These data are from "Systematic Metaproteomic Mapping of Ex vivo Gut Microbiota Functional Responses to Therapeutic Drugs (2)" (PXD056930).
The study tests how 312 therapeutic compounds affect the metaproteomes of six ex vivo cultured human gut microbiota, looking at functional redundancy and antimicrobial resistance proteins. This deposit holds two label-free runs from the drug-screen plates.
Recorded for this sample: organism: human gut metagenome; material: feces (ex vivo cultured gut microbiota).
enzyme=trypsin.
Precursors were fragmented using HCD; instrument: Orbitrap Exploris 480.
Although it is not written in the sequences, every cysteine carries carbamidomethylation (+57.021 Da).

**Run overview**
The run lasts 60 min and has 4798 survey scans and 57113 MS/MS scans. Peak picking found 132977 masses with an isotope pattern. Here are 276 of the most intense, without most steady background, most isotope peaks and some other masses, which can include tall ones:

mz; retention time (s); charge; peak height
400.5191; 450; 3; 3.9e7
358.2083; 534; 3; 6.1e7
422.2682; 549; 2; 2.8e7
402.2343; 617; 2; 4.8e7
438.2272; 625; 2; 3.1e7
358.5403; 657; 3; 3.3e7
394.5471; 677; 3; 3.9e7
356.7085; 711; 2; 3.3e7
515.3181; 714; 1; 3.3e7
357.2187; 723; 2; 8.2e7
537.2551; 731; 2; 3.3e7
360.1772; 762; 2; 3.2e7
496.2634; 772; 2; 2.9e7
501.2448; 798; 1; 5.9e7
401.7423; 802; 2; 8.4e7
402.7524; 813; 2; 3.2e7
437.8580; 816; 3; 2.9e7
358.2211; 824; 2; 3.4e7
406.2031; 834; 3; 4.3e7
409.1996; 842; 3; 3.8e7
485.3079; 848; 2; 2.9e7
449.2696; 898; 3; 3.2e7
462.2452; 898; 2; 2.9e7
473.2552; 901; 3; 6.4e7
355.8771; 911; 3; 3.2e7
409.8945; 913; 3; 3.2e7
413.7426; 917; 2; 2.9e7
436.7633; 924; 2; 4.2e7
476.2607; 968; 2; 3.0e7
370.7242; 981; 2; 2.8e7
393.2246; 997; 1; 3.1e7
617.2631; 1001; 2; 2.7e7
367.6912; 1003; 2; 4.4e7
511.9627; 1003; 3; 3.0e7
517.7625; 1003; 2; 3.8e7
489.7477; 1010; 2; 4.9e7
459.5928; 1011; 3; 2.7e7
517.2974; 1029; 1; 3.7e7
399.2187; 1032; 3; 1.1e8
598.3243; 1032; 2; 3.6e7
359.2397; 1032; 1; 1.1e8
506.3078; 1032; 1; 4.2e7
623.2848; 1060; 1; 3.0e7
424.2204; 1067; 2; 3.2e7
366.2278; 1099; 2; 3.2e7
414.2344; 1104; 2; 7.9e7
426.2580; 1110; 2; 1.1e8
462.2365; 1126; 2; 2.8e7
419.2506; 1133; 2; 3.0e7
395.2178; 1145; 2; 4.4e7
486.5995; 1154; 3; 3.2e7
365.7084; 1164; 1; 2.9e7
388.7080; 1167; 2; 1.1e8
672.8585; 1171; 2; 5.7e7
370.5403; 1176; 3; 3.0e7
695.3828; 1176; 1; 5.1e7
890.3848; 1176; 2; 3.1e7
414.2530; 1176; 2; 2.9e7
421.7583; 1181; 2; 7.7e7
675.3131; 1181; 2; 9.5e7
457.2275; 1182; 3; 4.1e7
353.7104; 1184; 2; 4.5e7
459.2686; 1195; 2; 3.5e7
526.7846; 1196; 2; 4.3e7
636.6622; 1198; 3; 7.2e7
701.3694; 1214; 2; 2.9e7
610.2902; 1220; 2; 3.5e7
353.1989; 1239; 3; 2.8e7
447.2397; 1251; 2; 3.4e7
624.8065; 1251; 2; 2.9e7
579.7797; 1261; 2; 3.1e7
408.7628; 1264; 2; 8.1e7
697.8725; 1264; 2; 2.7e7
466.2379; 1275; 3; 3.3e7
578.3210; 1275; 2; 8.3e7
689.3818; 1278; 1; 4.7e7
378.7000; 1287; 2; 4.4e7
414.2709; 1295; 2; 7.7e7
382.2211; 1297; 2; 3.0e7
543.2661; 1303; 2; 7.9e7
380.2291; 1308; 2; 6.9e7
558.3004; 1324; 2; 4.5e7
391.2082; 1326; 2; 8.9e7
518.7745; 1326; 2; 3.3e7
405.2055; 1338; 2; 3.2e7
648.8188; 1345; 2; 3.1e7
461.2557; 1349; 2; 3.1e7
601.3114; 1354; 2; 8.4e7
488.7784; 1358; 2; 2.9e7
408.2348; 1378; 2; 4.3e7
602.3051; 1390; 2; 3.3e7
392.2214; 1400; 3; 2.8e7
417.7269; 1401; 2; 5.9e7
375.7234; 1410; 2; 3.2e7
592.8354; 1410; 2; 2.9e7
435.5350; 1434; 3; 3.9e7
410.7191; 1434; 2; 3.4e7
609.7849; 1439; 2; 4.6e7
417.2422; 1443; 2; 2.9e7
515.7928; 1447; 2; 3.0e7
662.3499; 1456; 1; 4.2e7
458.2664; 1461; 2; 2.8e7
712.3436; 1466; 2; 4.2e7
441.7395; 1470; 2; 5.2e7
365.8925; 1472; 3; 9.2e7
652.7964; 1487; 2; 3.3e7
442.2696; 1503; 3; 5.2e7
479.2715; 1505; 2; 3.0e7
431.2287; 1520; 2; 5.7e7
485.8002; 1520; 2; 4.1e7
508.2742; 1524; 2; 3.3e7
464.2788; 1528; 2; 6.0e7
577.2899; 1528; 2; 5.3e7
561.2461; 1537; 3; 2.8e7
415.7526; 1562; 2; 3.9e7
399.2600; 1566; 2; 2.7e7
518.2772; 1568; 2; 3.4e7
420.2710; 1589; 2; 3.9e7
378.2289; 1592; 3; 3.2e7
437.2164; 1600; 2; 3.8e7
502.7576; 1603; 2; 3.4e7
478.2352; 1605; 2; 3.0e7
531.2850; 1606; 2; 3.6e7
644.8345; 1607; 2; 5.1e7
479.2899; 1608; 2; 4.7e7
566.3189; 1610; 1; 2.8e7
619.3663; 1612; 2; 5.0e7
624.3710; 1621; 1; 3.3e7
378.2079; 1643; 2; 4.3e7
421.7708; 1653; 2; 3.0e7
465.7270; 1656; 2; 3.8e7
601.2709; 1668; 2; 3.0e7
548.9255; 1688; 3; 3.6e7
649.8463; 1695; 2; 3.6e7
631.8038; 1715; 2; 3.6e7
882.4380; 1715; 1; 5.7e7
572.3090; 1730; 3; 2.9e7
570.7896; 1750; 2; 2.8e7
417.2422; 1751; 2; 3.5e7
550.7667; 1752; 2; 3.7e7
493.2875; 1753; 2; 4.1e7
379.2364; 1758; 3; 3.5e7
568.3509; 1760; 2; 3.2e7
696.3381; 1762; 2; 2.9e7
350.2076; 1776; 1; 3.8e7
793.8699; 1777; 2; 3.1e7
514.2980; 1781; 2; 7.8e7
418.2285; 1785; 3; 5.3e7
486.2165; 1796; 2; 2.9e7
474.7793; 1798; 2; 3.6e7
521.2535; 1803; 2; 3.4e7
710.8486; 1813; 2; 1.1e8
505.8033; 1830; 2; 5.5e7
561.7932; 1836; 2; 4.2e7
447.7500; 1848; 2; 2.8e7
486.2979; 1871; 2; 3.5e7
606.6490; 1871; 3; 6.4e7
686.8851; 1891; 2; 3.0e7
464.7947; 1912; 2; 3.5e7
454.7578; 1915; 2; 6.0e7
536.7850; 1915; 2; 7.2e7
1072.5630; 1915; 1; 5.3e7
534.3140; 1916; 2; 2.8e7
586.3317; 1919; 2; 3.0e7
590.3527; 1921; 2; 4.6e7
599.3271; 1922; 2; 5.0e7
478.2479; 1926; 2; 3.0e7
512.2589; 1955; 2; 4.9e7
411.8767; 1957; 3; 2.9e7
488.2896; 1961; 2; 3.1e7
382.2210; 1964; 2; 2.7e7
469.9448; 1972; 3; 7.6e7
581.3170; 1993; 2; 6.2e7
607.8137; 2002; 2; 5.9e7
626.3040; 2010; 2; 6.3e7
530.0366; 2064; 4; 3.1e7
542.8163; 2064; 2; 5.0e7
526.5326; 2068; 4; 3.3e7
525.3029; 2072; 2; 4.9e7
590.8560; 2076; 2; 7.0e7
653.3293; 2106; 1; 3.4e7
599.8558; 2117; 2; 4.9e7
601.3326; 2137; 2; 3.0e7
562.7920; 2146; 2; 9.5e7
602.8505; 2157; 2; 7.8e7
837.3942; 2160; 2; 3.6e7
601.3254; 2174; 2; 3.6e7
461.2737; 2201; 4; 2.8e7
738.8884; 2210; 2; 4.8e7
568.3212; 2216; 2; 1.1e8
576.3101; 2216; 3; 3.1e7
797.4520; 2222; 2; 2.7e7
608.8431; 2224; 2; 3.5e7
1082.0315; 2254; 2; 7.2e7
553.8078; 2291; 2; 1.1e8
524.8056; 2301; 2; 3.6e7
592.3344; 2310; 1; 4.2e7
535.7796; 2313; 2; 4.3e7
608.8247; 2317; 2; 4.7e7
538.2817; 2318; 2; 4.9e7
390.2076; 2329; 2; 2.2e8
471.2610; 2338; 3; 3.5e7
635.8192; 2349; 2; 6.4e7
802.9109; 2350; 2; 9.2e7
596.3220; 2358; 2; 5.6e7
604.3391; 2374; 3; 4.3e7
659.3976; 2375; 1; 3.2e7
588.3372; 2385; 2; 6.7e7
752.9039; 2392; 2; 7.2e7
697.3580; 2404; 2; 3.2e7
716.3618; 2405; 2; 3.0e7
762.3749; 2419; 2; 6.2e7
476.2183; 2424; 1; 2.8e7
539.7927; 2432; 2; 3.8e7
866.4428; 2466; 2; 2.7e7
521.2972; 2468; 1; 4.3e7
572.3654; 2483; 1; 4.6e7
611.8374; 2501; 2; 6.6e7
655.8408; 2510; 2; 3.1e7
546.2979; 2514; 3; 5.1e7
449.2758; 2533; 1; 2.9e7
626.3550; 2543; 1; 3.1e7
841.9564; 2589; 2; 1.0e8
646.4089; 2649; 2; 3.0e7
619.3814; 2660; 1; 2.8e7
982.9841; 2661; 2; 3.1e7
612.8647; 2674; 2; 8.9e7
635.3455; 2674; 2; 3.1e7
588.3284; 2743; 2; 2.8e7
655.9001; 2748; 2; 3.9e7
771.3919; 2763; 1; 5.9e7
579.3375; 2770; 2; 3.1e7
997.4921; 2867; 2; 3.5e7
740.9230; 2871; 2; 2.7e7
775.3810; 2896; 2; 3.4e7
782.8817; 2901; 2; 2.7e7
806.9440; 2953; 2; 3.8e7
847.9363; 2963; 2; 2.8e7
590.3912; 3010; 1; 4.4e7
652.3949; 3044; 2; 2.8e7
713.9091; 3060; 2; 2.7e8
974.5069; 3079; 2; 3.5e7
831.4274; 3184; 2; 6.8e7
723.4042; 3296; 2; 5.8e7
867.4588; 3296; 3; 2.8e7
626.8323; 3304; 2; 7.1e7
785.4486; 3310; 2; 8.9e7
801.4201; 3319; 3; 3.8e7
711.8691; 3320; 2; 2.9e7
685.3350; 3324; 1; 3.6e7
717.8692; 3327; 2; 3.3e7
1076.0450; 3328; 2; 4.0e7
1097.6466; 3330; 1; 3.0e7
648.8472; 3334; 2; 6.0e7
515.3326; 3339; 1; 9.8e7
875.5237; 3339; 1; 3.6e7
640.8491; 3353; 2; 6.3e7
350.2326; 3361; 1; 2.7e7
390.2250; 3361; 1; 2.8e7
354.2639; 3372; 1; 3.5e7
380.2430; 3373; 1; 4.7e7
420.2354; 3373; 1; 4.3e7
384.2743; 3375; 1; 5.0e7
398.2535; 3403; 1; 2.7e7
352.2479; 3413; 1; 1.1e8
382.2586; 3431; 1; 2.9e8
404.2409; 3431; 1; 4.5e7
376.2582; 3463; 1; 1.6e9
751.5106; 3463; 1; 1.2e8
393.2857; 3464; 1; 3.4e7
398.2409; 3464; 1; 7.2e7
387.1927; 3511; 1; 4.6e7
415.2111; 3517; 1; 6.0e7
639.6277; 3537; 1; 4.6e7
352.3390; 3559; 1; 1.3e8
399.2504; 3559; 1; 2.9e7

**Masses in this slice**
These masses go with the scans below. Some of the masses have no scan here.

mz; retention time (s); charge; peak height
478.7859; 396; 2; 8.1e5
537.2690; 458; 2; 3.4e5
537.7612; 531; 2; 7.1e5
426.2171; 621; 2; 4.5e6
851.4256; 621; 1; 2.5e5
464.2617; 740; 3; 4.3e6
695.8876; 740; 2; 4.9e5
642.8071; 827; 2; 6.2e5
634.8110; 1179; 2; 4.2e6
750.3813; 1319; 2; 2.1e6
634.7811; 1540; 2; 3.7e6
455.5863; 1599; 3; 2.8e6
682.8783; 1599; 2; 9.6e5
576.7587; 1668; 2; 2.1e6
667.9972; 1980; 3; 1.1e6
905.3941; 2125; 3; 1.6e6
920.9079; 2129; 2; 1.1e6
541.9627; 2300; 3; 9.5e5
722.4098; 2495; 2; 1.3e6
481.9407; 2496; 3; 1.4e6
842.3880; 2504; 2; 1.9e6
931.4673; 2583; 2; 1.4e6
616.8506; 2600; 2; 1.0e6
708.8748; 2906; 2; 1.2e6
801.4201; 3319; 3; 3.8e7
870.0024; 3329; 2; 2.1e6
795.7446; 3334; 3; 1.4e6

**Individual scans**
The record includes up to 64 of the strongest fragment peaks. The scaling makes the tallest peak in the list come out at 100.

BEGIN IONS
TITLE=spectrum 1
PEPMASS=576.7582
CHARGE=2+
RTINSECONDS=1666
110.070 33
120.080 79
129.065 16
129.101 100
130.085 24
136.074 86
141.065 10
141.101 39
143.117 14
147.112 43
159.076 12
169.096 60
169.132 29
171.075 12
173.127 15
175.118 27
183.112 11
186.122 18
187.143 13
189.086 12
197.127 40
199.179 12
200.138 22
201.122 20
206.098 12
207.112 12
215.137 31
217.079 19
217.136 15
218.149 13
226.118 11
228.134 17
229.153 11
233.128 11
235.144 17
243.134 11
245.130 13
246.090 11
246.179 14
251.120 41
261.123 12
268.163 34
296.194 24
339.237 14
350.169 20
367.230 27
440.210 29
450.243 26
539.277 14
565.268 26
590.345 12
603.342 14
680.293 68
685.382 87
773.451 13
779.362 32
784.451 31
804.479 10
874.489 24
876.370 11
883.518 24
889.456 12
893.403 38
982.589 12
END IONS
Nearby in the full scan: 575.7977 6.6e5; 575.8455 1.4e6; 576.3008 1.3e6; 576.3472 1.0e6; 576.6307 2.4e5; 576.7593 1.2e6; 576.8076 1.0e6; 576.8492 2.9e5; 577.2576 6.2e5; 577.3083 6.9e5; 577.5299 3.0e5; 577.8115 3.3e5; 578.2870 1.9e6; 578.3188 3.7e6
Assignment: AGMNVDDFAGR
Estimated confidence: firm, 99%
Not ruled out: -
Fragment annotation:
  120.080 imm F
  129.065 b2
  175.118 y1
  450.243 y4
  565.268 y5
  680.293 y6
  779.362 y7
  876.370 y8-NH3
  893.403 y8
Probable co-eluting peptide: APVVVPAGVDVK (2+), giving y1 147.112, b2 169.096, y2 246.179, b3 268.163, b4 367.230, y7 685.382, y8 784.451, y9 883.518, y10 982.589

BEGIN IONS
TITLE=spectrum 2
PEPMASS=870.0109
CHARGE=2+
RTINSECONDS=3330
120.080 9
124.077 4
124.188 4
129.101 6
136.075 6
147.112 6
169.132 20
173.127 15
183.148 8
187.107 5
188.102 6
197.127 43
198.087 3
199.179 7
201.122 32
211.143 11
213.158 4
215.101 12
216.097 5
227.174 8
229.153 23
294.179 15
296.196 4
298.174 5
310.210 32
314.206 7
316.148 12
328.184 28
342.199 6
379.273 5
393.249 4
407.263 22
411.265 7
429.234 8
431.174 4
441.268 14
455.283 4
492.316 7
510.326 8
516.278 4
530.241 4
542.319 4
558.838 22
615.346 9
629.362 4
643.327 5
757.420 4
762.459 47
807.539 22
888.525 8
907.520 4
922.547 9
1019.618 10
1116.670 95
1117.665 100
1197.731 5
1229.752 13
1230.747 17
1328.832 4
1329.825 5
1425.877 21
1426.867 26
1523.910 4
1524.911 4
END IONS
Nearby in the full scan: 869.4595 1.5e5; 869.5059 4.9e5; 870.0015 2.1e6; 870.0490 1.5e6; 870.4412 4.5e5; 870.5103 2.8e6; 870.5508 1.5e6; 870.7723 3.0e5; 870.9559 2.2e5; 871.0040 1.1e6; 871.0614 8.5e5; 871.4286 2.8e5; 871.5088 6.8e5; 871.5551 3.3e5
Assignment: NTPPVLPIYAALQTLK
Estimated confidence: good, 85%
Not ruled out: -
Fragment annotation:
  129.101 y1-H2O
  136.075 imm Y
  147.112 y1
  188.102 a2
  198.087 b2-H2O
  216.097 b2
  294.179 int. PPV
  310.210 int. PVL
  407.263 int. PPVL
  516.278 int. PIYAA
  629.362 int. PIYAAL
  762.459 y14++
  907.520 y8
  1117.665 y10
  1230.747 y11
  1426.867 y13
  1523.910 y14
  1524.911 y14 13C

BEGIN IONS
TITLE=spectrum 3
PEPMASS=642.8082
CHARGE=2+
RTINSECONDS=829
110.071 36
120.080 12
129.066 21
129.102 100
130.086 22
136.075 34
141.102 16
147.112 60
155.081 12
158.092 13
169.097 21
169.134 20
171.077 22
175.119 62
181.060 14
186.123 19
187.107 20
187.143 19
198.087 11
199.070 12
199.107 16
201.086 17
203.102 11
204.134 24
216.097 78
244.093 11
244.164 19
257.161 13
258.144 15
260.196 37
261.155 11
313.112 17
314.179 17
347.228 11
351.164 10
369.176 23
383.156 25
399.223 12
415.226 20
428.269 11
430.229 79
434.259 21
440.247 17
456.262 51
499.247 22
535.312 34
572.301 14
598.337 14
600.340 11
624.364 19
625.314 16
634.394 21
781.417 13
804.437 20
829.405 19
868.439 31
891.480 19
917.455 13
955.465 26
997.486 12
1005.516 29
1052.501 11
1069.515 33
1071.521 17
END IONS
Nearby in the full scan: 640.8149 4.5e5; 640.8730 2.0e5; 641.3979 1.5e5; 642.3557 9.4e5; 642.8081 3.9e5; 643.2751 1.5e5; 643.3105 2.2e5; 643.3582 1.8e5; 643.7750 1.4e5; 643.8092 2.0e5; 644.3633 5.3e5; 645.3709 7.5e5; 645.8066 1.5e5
Assignment: TNNSSM[Oxidation]VTSSLK
Estimated confidence: firm, 99%
Not ruled out: -
Fragment annotation:
  129.102 y1-H2O
  130.086 y1-NH3
  147.112 y1
  198.087 b2-H2O
  199.070 b2-NH3
  216.097 b2
  260.196 y2
  313.112 b3-NH3
  347.228 y3
  434.259 y4
  535.312 y5
  781.417 y7
  868.439 y8
  891.480 y9-CH4SO
  955.465 y9
  1005.516 y10-CH4SO
  1069.515 y10

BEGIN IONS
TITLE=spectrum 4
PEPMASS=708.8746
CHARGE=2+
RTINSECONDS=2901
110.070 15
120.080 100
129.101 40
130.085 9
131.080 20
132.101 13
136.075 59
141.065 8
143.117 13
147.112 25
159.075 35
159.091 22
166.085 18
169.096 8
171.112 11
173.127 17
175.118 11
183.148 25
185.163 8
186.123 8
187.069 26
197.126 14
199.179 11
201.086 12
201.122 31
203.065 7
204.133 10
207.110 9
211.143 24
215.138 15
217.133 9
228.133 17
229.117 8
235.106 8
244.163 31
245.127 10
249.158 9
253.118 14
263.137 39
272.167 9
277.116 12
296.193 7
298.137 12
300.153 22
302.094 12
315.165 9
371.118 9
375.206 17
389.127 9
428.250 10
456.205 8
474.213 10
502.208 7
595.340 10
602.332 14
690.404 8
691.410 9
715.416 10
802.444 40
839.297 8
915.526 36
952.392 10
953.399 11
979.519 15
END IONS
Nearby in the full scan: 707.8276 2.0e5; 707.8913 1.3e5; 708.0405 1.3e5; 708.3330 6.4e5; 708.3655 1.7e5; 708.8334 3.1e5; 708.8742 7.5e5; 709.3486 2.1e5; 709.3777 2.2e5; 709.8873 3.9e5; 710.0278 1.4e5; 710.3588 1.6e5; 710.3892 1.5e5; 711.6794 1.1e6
Assignment: GEDSLLSIVQMPK
Estimated confidence: firm, 99%
Not ruled out: -
Fragment annotation:
  129.101 y1-H2O
  130.085 y1-NH3
  147.112 y1
  159.075 a2
  187.069 b2
  244.163 y2
  302.094 b3
  371.118 b4-H2O
  375.206 y3
  389.127 b4
  428.250 int. SIVQ
  474.213 a5
  502.208 b5
  602.332 y5
  715.416 y6
  802.444 y7
  915.526 y8

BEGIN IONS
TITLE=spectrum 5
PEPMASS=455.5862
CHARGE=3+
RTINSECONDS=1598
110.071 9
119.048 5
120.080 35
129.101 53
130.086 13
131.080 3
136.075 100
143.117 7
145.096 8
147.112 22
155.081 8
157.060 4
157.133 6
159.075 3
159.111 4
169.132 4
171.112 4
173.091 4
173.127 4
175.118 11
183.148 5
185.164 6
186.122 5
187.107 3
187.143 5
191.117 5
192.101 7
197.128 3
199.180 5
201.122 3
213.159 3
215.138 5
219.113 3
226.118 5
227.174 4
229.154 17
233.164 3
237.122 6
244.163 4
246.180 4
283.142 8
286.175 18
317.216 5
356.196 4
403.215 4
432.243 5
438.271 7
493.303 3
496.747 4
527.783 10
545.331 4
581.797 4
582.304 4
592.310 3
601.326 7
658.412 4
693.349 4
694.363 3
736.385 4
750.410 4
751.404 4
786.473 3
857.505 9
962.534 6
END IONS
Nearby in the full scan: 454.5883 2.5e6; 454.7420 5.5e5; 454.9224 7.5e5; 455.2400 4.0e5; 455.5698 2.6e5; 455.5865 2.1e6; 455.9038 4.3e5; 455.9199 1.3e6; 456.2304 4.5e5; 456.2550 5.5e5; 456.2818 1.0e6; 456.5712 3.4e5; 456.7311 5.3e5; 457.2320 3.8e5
Assignment: YTDKAQLLDAVK
Estimated confidence: firm, 99%
Not ruled out: -
Fragment annotation:
  129.101 y1-H2O
  130.086 y1-NH3
  136.075 imm Y
  147.112 y1
  159.111 y3++
  229.154 y2-NH3
  237.122 a2
  246.180 y2
  317.216 y3
  432.243 y4
  493.303 y9++
  545.331 y5
  658.412 y6
  786.473 y7
  857.505 y8

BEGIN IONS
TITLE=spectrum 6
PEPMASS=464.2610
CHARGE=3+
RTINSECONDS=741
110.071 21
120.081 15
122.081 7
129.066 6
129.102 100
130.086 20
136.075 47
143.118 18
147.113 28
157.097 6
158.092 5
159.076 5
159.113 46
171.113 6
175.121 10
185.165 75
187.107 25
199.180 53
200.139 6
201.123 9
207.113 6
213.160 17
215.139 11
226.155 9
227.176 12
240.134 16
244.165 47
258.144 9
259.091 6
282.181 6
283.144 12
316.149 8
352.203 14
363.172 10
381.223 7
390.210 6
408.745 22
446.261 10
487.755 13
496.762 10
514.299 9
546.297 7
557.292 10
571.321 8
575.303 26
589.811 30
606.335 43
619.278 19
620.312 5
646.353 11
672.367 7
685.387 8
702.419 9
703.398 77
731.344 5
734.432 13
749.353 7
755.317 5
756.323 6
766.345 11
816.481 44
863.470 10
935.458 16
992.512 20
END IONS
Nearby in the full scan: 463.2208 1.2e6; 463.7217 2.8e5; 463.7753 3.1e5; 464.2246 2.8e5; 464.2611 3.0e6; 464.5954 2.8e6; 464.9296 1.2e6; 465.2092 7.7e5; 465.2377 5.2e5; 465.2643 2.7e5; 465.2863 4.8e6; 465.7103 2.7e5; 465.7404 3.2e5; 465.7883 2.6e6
Assignment: VLSVEEKPQHPK
Estimated confidence: firm, 99%
Not ruled out: -
Fragment annotation:
  110.071 imm H
  129.102 y1-H2O
  130.086 y1-NH3
  147.113 y1
  185.165 a2
  213.160 b2
  226.155 y2-H2O
  244.165 y2
  282.181 b3-H2O
  316.149 int. SVE
  381.223 y3
  487.755 y8-H2O++
  496.762 y8++
  546.297 y9++
  589.811 y10++
  606.335 y5
  646.353 y11++
  734.432 y6
  863.470 y7
  992.512 y8

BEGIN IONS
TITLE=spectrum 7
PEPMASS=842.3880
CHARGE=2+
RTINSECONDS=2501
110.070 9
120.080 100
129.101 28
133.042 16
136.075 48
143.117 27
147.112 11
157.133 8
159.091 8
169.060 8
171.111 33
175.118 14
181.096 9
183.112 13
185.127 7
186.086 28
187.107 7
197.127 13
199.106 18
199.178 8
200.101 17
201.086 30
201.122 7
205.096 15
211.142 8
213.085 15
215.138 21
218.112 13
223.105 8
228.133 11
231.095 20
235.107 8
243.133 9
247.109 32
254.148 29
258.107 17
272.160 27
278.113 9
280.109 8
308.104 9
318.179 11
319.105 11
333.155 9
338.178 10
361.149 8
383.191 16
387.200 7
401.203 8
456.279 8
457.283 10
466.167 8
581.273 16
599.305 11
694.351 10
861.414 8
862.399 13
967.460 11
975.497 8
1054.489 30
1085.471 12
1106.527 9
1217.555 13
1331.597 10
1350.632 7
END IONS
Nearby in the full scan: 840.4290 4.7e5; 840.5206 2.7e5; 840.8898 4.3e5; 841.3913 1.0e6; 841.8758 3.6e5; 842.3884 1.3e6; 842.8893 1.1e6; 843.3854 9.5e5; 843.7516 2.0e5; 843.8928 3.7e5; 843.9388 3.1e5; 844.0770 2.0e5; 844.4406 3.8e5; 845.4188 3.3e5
Assignment: GITEPTPTFSACFGQA
Estimated confidence: fair, 80%
Not ruled out: -
Fragment annotation:
  120.080 imm F
  133.042 imm C(cam)
  143.117 a2
  171.111 b2
  200.101 y2-H2O
  201.086 y2-NH3
  218.112 y2
  254.148 b3-H2O
  258.107 y3-NH3
  272.160 b3
  319.105 int. SAC
  333.155 int. FGQ
  383.191 b4-H2O
  401.203 b4
  599.305 b6
  1085.471 y10

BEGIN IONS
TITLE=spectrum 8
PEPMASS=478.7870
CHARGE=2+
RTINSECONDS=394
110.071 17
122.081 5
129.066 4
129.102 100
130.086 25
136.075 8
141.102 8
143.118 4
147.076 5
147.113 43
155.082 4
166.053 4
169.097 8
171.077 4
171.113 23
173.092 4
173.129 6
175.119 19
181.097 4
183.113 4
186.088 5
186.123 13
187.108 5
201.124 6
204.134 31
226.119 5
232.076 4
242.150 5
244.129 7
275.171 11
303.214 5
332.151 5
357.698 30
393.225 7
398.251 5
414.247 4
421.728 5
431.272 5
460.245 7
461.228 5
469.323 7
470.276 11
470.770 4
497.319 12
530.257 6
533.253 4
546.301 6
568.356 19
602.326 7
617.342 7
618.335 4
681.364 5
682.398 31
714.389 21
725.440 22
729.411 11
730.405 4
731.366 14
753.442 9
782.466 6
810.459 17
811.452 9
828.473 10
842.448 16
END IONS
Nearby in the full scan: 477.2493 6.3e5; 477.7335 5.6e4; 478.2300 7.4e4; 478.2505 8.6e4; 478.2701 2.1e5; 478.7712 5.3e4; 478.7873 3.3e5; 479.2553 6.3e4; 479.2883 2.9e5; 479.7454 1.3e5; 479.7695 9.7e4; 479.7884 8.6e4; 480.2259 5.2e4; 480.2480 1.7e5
Assignment: RQIVANAGK
Estimated confidence: firm, 99%
Not ruled out: -
Fragment annotation:
  129.102 y1-H2O
  130.086 y1-NH3
  147.113 y1
  186.123 y2-H2O
  187.108 y2-NH3
  204.134 y2
  275.171 y3
  398.251 b3
  469.323 a4
  470.276 parent-NH3++
  497.319 b4
  568.356 b5
  682.398 b6
  725.440 a7
  753.442 b7
  782.466 a8
  810.459 b8

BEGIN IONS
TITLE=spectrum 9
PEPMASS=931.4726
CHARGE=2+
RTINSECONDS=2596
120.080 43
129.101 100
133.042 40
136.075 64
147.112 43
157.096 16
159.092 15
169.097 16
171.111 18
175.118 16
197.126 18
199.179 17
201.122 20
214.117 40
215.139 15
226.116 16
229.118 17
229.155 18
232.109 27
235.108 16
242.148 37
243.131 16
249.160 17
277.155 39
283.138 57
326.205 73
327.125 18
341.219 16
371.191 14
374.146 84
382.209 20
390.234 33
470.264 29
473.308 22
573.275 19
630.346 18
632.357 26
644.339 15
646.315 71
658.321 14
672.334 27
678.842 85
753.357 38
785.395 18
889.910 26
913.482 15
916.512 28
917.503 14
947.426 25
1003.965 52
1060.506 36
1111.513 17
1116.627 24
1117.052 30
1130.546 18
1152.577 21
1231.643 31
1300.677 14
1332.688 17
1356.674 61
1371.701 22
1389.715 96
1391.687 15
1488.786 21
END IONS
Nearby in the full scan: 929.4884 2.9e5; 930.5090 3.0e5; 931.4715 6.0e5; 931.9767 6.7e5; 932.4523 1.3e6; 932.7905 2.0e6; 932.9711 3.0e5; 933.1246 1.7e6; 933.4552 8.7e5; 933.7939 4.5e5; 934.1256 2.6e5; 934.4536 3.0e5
Assignment: VNCVGTDSINAVLETAAK
Estimated confidence: firm, 99%
Not ruled out: -
Fragment annotation:
  129.101 y1-H2O
  133.042 imm C(cam)
  147.112 y1
  201.122 y2-NH3
  214.117 b2
  374.146 b3
  390.234 y4
  632.357 y6
  916.512 y9
  1116.627 y11
  1231.643 y12
  1332.688 y13
  1371.701 y14-H2O
  1389.715 y14
  1488.786 y15

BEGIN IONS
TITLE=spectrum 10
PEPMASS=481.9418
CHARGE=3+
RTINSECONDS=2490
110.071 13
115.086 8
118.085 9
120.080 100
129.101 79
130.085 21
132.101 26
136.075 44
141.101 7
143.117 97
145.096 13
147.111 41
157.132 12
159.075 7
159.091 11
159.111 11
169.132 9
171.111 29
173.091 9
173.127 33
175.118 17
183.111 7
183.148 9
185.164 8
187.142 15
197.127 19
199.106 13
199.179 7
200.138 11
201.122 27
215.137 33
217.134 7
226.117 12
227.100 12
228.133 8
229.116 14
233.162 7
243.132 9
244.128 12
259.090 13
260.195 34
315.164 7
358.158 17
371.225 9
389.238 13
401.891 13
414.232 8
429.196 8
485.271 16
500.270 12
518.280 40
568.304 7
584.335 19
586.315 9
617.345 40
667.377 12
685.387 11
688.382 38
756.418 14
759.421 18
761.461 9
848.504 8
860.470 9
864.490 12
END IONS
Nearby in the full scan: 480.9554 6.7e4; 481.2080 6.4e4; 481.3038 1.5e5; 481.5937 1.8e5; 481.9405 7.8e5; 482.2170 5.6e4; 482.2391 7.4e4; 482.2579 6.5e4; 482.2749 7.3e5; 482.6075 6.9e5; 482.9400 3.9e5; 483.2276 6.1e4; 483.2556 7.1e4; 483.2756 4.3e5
Assignment: GIDKAVTAAVEELK
Estimated confidence: firm, 99%
Not ruled out: -
Fragment annotation:
  129.101 y1-H2O
  130.085 y1-NH3
  143.117 a2
  145.096 int. TA-CO
  147.111 y1
  171.111 b2
  173.091 int. TA
  173.127 int. VT-CO
  183.111 int. VT-H2O
  199.106 b4-NH3++
  200.138 int. KA
  201.122 int. VT
  215.137 int. EL-CO
  229.116 int. ID
  243.132 int. EL
  244.128 int. DK
  259.090 int. EE
  260.195 y2
  315.164 int. DKA
  358.158 int. VEE
  371.225 y3-H2O
  389.238 y3
  414.232 b4
  429.196 int. AVEE
  485.271 b5
  500.270 y4-H2O
  518.280 y4
  584.335 b6
  617.345 y5
  667.377 b7-H2O
  685.387 b7
  688.382 y6
  756.418 b8
  759.421 y7
  860.470 y8

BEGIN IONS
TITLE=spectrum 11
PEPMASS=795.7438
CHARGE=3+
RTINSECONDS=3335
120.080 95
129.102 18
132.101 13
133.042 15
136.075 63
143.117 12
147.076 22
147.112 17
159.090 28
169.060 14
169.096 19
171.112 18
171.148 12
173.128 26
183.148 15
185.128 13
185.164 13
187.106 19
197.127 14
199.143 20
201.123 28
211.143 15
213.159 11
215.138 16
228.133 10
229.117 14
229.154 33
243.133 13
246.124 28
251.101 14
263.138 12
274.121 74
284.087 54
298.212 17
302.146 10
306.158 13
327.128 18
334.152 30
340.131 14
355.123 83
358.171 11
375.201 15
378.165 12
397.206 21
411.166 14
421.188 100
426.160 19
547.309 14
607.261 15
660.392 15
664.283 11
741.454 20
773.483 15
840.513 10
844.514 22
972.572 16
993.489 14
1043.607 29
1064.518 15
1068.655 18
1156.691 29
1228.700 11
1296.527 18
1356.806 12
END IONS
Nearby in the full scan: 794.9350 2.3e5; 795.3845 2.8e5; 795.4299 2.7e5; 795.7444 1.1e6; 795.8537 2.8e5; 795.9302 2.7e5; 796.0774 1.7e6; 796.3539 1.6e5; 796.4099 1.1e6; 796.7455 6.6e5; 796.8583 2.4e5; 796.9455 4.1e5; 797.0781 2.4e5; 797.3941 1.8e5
Assignment: AN[Ammonia-loss]DAAGDGTTTATVLAQAIITEGLK
Estimated confidence: fair, 70%
Not ruled out: -
Fragment annotation:
  129.102 y1-H2O
  147.112 y1
  169.060 b2
  284.087 b3
  298.212 int. AII
  327.128 a4
  355.123 b4
  426.160 b5
  547.309 y5
  660.392 y6
  773.483 y7
  844.514 y8
  972.572 y9
  1043.607 y10
  1156.691 y11
  1356.806 y13

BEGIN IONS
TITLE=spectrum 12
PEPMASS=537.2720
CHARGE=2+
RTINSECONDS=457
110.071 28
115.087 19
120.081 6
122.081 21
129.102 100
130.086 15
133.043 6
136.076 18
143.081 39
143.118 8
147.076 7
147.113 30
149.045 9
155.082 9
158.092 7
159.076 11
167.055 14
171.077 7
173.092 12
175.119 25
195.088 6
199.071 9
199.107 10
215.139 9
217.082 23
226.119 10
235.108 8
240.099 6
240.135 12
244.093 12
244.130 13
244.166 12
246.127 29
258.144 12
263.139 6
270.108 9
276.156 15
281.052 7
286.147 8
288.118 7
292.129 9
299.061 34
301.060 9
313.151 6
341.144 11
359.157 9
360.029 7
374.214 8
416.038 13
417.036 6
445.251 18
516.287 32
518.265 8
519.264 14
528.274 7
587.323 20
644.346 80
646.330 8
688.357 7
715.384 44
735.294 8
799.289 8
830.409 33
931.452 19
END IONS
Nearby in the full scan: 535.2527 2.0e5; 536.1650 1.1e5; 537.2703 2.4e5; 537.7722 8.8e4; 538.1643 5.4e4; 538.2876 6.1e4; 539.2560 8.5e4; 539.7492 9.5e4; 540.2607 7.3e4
Assignment: AATDAGAAAAQR
Estimated confidence: firm, 99%
Not ruled out: -
Fragment annotation:
  115.087 a2
  143.081 b2
  158.092 y1-NH3
  175.119 y1
  226.119 b3-H2O
  244.093 int. DAG
  244.130 b3
  270.108 int. ATD-H2O
  286.147 y2-NH3
  288.118 int. ATD
  341.144 b4-H2O
  359.157 b4
  374.214 y3
  445.251 y4
  516.287 y5
  587.323 y6
  644.346 y7
  715.384 y8
  830.409 y9
  931.452 y10

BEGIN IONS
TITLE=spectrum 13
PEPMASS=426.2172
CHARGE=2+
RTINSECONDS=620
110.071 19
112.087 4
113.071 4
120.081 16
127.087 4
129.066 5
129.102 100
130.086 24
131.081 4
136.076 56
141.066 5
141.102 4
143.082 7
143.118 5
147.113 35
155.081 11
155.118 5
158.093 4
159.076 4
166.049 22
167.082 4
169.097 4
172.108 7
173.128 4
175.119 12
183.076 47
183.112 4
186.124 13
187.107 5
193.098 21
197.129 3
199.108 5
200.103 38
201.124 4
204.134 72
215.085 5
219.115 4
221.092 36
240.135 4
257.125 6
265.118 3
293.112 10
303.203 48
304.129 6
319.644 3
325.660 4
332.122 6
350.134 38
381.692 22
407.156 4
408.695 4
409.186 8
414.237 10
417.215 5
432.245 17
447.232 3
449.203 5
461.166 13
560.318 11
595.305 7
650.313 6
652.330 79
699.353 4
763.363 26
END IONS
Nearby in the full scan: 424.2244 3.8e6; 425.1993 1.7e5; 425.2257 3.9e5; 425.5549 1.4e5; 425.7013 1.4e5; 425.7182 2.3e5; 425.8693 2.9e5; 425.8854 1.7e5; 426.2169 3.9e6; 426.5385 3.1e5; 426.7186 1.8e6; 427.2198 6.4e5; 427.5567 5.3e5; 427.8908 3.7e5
Assignment: AQGYEVGK
Estimated confidence: firm, 99%
Not ruled out: -
Fragment annotation:
  129.102 y1-H2O
  130.086 y1-NH3
  136.076 imm Y
  147.113 y1
  172.108 a2
  183.076 b2-NH3
  186.124 y2-H2O
  187.107 y2-NH3
  193.098 int. GY-CO
  200.103 b2
  204.134 y2
  221.092 int. GY
  257.125 b3
  265.118 int. YE-CO
  293.112 int. YE
  303.203 y3
  332.122 int. GYE-H2O
  350.134 int. GYE
  381.692 y7-H2O++
  414.237 y4-H2O
  417.215 parent-H2O++
  432.245 y4
  449.203 int. GYEV
  595.305 y5
  652.330 y6
  763.363 y7-NH3

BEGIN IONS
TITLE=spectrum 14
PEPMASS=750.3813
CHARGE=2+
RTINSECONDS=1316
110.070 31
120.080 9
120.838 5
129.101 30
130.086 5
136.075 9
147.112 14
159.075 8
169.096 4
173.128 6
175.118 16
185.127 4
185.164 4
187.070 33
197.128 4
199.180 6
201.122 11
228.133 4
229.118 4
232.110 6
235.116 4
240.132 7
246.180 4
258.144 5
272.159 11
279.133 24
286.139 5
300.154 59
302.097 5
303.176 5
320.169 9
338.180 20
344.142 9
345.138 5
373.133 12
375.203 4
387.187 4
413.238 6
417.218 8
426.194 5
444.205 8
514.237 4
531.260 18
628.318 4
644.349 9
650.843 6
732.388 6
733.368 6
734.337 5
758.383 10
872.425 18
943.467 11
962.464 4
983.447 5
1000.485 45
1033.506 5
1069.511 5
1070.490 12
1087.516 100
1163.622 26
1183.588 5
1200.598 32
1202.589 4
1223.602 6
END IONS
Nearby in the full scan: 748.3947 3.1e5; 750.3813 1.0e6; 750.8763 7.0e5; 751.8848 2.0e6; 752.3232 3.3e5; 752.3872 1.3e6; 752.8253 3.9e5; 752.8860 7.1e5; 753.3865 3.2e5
Assignment: DAIISGANNINNQR
Estimated confidence: firm, 99%
Not ruled out: -
Fragment annotation:
  159.075 a2
  173.128 int. IS-CO
  175.118 y1
  185.127 int. AI
  187.070 b2
  201.122 int. IS
  228.133 int. NI
  240.132 int. ISG-H2O
  258.144 int. ISG
  272.159 a3
  300.154 b3
  303.176 y2
  413.238 b4
  417.218 y3
  514.237 y4-NH3
  531.260 y4
  628.318 b7
  644.349 y5
  758.383 y6
  872.425 y7
  943.467 y8
  983.447 y9-NH3
  1000.485 y9
  1069.511 y10-H2O
  1070.490 y10-NH3
  1087.516 y10
  1200.598 y11

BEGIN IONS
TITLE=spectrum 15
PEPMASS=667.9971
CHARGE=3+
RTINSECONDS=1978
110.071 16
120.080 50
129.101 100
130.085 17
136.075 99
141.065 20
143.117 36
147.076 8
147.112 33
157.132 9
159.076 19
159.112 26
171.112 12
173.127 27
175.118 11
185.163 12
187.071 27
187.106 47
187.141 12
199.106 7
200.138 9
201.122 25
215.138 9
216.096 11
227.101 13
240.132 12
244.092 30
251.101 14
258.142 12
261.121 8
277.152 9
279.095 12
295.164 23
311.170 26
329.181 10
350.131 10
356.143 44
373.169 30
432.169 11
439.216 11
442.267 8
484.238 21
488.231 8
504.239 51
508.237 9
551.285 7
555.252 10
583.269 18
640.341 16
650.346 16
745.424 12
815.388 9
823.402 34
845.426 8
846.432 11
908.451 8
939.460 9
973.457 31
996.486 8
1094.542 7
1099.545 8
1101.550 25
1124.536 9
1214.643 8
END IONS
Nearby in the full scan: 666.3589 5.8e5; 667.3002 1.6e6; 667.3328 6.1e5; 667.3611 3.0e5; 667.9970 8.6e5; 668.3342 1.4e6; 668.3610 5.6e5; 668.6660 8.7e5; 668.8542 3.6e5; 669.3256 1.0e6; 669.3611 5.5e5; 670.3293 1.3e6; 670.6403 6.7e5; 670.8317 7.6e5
Assignment: ADGIGSTDAIKGTYLDNYK
Estimated confidence: good, 90%
Not ruled out: -
Fragment annotation:
  129.101 y1-H2O
  130.085 y1-NH3
  136.075 imm Y
  147.076 y2-NH3++
  147.112 y1
  159.076 a2
  187.071 b2
  216.096 a3
  240.132 int. IGS-H2O
  244.092 b3
  258.142 int. IGS
  261.121 y4-H2O++
  551.285 y9++
  815.388 y6
  823.402 y15++
  908.451 y17++
  973.457 y8
  1101.550 y9
  1214.643 y10

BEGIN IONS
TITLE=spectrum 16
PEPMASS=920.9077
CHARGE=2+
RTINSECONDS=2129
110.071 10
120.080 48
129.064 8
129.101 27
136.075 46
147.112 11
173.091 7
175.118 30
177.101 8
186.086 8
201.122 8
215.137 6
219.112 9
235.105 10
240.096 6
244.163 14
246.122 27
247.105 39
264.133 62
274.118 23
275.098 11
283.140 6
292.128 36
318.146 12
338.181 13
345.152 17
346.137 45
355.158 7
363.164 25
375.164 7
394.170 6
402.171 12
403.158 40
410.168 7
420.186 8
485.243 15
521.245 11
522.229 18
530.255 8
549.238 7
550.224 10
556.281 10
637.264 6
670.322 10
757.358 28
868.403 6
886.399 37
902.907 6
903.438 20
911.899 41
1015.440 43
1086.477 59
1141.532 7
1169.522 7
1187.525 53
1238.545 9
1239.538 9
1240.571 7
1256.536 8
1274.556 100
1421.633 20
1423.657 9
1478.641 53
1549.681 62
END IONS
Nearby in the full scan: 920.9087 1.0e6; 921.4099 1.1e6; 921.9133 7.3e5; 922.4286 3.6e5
Assignment: QYAGFSTAEESNAFYR
Estimated confidence: firm, 99%
Not ruled out: -
Fragment annotation:
  120.080 imm F
  129.064 int. AG
  136.075 imm Y
  173.091 int. TA
  175.118 y1
  186.086 int. NA
  219.112 int. AF
  235.105 int. YA
  264.133 a2
  274.118 b2-H2O
  275.098 b2-NH3
  292.128 b2
  338.181 y2
  345.152 b3-H2O
  346.137 b3-NH3
  363.164 b3
  402.171 b4-H2O
  403.158 b4-NH3
  420.186 b4
  485.243 y3
  549.238 b5-H2O
  550.224 b5-NH3
  556.281 y4
  670.322 y5
  757.358 y6
  886.399 y7
  911.899 parent-H2O++
  1015.440 y8
  1086.477 y9
  1169.522 y10-H2O
  1187.525 y10
  1256.536 y11-H2O
  1274.556 y11
  1421.633 y12
  1478.641 y13
  1549.681 y14

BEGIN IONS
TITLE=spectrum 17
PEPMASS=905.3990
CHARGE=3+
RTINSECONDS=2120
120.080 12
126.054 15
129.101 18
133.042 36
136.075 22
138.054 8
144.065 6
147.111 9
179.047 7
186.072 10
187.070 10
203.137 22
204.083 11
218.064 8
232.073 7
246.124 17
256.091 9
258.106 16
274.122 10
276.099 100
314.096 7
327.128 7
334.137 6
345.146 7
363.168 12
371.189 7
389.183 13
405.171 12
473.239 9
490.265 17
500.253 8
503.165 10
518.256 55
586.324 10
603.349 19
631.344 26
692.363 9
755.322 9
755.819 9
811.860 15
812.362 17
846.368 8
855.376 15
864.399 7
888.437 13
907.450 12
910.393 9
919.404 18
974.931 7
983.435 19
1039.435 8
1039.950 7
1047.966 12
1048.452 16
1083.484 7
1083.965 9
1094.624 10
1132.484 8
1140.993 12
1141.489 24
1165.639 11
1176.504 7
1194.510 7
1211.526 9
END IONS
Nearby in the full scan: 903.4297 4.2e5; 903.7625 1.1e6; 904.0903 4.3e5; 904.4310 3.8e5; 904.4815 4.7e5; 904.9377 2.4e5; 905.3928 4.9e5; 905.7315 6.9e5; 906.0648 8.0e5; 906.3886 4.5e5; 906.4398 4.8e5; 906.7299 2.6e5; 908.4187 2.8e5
Assignment: DSEGNPTMKPHWEISQQEADACLA
Estimated confidence: firm, 99%
Not ruled out: -
Fragment annotation:
  133.042 imm C(cam)
  203.137 y2
  258.106 int. ADA
  314.096 b3-H2O
  363.168 y3
  503.165 b5
  755.322 b13++
  755.819 b13++ 13C
  811.860 b14++
  812.362 b14++ 13C
  846.368 b15-H2O++
  855.376 b15++
  910.393 b16-H2O++
  919.404 b16++
  974.931 b17-NH3++
  983.435 b17++
  1039.435 b10-H2O
  1047.966 b18++
  1083.484 b19++
  1132.484 b20-NH3++
  1140.993 b20++
  1141.489 b20++ 13C
  1176.504 b21++
  1194.510 b11

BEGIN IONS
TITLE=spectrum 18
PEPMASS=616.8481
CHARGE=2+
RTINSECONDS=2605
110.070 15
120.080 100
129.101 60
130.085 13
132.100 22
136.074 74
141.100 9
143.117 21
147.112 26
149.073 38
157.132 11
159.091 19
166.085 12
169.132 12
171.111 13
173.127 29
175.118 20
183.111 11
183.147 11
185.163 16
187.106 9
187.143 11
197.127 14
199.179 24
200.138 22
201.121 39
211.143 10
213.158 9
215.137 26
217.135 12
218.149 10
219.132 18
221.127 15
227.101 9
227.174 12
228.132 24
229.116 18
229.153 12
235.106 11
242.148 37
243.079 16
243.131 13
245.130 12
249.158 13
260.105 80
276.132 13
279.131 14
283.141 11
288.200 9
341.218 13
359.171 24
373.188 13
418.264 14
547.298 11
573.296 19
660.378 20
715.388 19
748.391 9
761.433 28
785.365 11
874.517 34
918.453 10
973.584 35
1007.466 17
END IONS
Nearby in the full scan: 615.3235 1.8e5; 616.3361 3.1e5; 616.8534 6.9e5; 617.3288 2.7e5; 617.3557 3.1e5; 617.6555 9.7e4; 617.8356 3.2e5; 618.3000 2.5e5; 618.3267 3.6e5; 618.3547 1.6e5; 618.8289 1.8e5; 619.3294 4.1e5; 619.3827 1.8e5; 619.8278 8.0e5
Assignment: unassigned

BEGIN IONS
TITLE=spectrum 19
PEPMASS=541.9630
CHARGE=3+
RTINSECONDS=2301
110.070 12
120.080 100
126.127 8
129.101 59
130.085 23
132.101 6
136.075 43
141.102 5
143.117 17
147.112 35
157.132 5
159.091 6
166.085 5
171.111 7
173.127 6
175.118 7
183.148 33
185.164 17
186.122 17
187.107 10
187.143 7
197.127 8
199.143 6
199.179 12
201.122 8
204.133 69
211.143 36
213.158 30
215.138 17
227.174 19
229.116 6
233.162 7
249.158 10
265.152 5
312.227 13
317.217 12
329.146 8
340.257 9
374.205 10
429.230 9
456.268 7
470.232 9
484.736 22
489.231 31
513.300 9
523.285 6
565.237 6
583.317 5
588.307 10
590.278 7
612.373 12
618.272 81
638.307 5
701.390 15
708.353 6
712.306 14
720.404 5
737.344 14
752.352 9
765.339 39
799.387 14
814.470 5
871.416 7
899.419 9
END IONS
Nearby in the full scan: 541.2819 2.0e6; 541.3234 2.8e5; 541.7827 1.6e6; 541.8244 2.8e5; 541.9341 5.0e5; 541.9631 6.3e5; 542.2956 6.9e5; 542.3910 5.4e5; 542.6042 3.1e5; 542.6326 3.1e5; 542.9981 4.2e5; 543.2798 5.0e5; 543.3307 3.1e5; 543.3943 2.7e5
Assignment: KVGDIVIFNDGYGVK
Estimated confidence: good, 95%
Not ruled out: KVGDIVIFNDGYVGK - speculative, 5%
The order of two neighbouring residues is in doubt.
Fragment annotation, taking the likeliest candidate:
  120.080 imm F
  129.101 y1-H2O
  130.085 y1-NH3
  136.075 imm Y
  147.112 y1
  211.143 b2-NH3
  513.300 b5
  523.285 y5
  612.373 b6
  638.307 y6
  752.352 y7
  899.419 y8

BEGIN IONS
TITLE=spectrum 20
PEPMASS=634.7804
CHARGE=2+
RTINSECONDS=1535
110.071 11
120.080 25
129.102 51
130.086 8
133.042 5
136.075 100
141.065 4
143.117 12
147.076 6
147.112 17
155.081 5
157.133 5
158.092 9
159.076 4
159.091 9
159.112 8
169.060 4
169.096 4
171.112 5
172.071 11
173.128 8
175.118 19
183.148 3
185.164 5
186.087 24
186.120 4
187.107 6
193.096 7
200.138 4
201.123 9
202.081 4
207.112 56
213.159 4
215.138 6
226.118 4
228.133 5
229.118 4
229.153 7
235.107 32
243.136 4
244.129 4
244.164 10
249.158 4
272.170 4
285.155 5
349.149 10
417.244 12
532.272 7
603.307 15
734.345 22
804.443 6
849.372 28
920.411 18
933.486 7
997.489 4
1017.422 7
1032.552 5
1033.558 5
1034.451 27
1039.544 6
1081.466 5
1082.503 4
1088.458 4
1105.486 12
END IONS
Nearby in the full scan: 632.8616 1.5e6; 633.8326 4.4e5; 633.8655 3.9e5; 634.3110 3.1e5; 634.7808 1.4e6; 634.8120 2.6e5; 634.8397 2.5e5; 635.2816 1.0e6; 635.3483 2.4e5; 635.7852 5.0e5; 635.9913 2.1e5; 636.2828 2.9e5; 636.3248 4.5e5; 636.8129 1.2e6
Assignment: YANADMADLER
Estimated confidence: firm, 99%
Not ruled out: -
Fragment annotation:
  136.075 imm Y
  158.092 y1-NH3
  175.118 y1
  186.087 int. AN
  201.123 int. DL-CO
  207.112 a2
  229.118 int. DL
  235.107 b2
  349.149 b3
  417.244 y3
  532.272 y4
  603.307 y5
  734.345 y6
  849.372 y7
  920.411 y8
  1017.422 y9-NH3
  1034.451 y9
  1088.458 y10-NH3
  1105.486 y10

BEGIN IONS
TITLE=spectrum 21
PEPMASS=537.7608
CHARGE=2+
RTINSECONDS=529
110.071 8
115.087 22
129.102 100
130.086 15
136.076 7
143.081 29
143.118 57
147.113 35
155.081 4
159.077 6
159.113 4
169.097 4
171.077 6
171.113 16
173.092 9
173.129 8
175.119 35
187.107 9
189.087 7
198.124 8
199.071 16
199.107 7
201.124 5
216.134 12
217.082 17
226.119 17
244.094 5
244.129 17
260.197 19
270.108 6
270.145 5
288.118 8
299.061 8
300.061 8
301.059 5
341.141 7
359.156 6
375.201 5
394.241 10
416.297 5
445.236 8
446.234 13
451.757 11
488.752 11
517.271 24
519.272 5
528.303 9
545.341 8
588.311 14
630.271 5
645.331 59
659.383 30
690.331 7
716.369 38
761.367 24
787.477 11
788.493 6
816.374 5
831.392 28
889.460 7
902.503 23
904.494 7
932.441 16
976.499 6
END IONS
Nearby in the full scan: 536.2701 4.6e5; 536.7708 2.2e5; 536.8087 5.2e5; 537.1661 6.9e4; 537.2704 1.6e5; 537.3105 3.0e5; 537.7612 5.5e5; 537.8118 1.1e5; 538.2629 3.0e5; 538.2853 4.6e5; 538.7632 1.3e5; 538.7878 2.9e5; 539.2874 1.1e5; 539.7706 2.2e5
Against scan 12, this peptide measures about 0.98 Da heavier. The peaks in common include that scan's b2, b3, b4 and y1. Shifted by that mass: scan 12's y3 to 375.201, y4 to 446.234, y5 to 517.271, y6 to 588.311, y7 to 645.331.
Assignment: AATDAGAAAAQ[Deamidated]R
Estimated confidence: firm, 98%
Not ruled out: -
Fragment annotation:
  115.087 a2
  143.081 b2
  175.119 y1
  216.134 a3
  226.119 b3-H2O
  244.094 int. DAG
  244.129 b3
  270.108 int. ATD-H2O
  288.118 int. ATD
  359.156 b4
  375.201 y3
  446.234 y4
  517.271 y5
  588.311 y6
  645.331 y7
  716.369 y8
  831.392 y9
  932.441 y10

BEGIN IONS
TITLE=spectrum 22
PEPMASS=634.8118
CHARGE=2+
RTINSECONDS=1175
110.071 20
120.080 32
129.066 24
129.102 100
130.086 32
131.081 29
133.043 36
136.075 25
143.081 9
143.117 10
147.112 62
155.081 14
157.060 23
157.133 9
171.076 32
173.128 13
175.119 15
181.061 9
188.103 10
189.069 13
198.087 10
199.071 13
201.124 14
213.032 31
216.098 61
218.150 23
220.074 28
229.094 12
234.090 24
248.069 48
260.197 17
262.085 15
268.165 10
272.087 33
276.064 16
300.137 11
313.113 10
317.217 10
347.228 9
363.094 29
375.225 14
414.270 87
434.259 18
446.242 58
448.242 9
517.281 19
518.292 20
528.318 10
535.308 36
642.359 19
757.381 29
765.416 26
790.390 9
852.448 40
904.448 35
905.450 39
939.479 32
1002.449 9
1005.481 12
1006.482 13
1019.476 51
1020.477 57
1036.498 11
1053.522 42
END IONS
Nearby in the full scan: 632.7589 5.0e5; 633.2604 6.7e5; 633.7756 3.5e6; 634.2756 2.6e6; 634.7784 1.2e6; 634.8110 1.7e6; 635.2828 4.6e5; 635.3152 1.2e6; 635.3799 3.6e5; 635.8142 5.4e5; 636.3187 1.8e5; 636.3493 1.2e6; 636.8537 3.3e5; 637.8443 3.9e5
Compared with scan 3, this peptide measures about 15.99 Da lighter. The peaks in common include that scan's b2, y1, y2, y3, y4 and y5. Moved by the same mass: scan 3's y7 to 765.416, y8 to 852.448, y9 to 939.479, y10 to 1053.522.
Assignment: TNNSSMVTSSLK
Estimated confidence: firm, 99%
Not ruled out: -
Fragment annotation:
  129.102 y1-H2O
  130.086 y1-NH3
  147.112 y1
  188.103 a2
  198.087 b2-H2O
  199.071 b2-NH3
  216.098 b2
  260.197 y2
  313.113 b3-NH3
  347.228 y3
  434.259 y4
  535.308 y5
  765.416 y7
  852.448 y8
  939.479 y9
  1036.498 y10-NH3
  1053.522 y10

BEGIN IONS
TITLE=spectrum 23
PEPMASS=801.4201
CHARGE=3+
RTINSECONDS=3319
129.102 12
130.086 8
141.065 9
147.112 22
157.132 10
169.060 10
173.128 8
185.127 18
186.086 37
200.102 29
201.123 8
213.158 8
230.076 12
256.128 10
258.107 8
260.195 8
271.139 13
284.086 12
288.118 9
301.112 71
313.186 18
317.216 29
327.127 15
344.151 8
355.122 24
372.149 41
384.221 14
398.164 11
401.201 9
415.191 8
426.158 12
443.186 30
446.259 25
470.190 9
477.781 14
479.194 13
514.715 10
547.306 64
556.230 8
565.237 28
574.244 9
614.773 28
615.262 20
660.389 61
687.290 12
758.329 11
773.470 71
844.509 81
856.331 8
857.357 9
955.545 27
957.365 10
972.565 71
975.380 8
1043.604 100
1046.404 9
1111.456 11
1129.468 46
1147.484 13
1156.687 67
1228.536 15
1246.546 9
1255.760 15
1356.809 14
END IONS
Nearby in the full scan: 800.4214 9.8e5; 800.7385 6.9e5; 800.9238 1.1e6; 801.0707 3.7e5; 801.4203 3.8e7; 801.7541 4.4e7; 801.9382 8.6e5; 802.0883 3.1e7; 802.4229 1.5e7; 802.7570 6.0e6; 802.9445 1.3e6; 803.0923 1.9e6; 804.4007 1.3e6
Assignment: ANDAAGDGTTTATVLAQAIITEGLK
Estimated confidence: firm, 99%
Not ruled out: -
Fragment annotation:
  129.102 y1-H2O
  130.086 y1-NH3
  147.112 y1
  157.132 int. LA-CO
  169.060 b2-NH3
  173.128 int. TV-CO
  185.127 int. LA
  186.086 b2
  200.102 int. AQ
  201.123 int. TV
  213.158 int. VL
  230.076 int. ND
  258.107 int. DAA
  260.195 y2
  271.139 int. AQA
  284.086 b3-NH3
  288.118 int. TEG
  301.112 b3
  313.186 int. LAQ
  317.216 y3
  344.151 a4
  355.122 b4-NH3
  372.149 b4
  384.221 int. LAQA
  401.201 int. ITEG
  415.191 a5
  426.158 b5-NH3
  443.186 b5
  446.259 y4
  477.781 y9-H2O++
  547.306 y5
  660.389 y6
  773.470 y7
  844.509 y8
  856.331 b10-H2O
  955.545 y9-NH3
  972.565 y9
  1043.604 y10
  1129.468 b13-H2O
  1147.484 b13
  1156.687 y11
  1228.536 b14-H2O
  1246.546 b14
  1255.760 y12
  1356.809 y13

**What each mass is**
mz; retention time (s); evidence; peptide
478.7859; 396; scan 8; RQIVANAGK
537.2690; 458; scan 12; AATDAGAAAAQR
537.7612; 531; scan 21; AATDAGAAAAQ[Deamidated]R
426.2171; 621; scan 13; AQGYEVGK
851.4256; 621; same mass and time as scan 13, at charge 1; AQGYEVGK
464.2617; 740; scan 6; VLSVEEKPQHPK
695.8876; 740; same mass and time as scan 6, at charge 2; VLSVEEKPQHPK
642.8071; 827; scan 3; TNNSSM[Oxidation]VTSSLK
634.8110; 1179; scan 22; TNNSSMVTSSLK
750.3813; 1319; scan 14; DAIISGANNINNQR
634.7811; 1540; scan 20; YANADMADLER
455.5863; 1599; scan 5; YTDKAQLLDAVK
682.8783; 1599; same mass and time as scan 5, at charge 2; YTDKAQLLDAVK
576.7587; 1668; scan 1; AGMNVDDFAGR
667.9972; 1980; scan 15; ADGIGSTDAIKGTYLDNYK
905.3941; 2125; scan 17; DSEGNPTMKPHWEISQQEADACLA
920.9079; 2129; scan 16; QYAGFSTAEESNAFYR
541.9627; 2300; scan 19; KVGDIVIFNDGYGVK
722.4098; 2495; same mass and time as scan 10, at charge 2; GIDKAVTAAVEELK
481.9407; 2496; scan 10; GIDKAVTAAVEELK
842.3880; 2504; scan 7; GITEPTPTFSACFGQA (uncertain)
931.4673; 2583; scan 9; VNCVGTDSINAVLETAAK
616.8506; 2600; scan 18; no label
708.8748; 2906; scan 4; GEDSLLSIVQMPK
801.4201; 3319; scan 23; ANDAAGDGTTTATVLAQAIITEGLK
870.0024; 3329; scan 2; NTPPVLPIYAALQTLK
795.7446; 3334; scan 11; AN[Ammonia-loss]DAAGDGTTTATVLAQAIITEGLK (uncertain)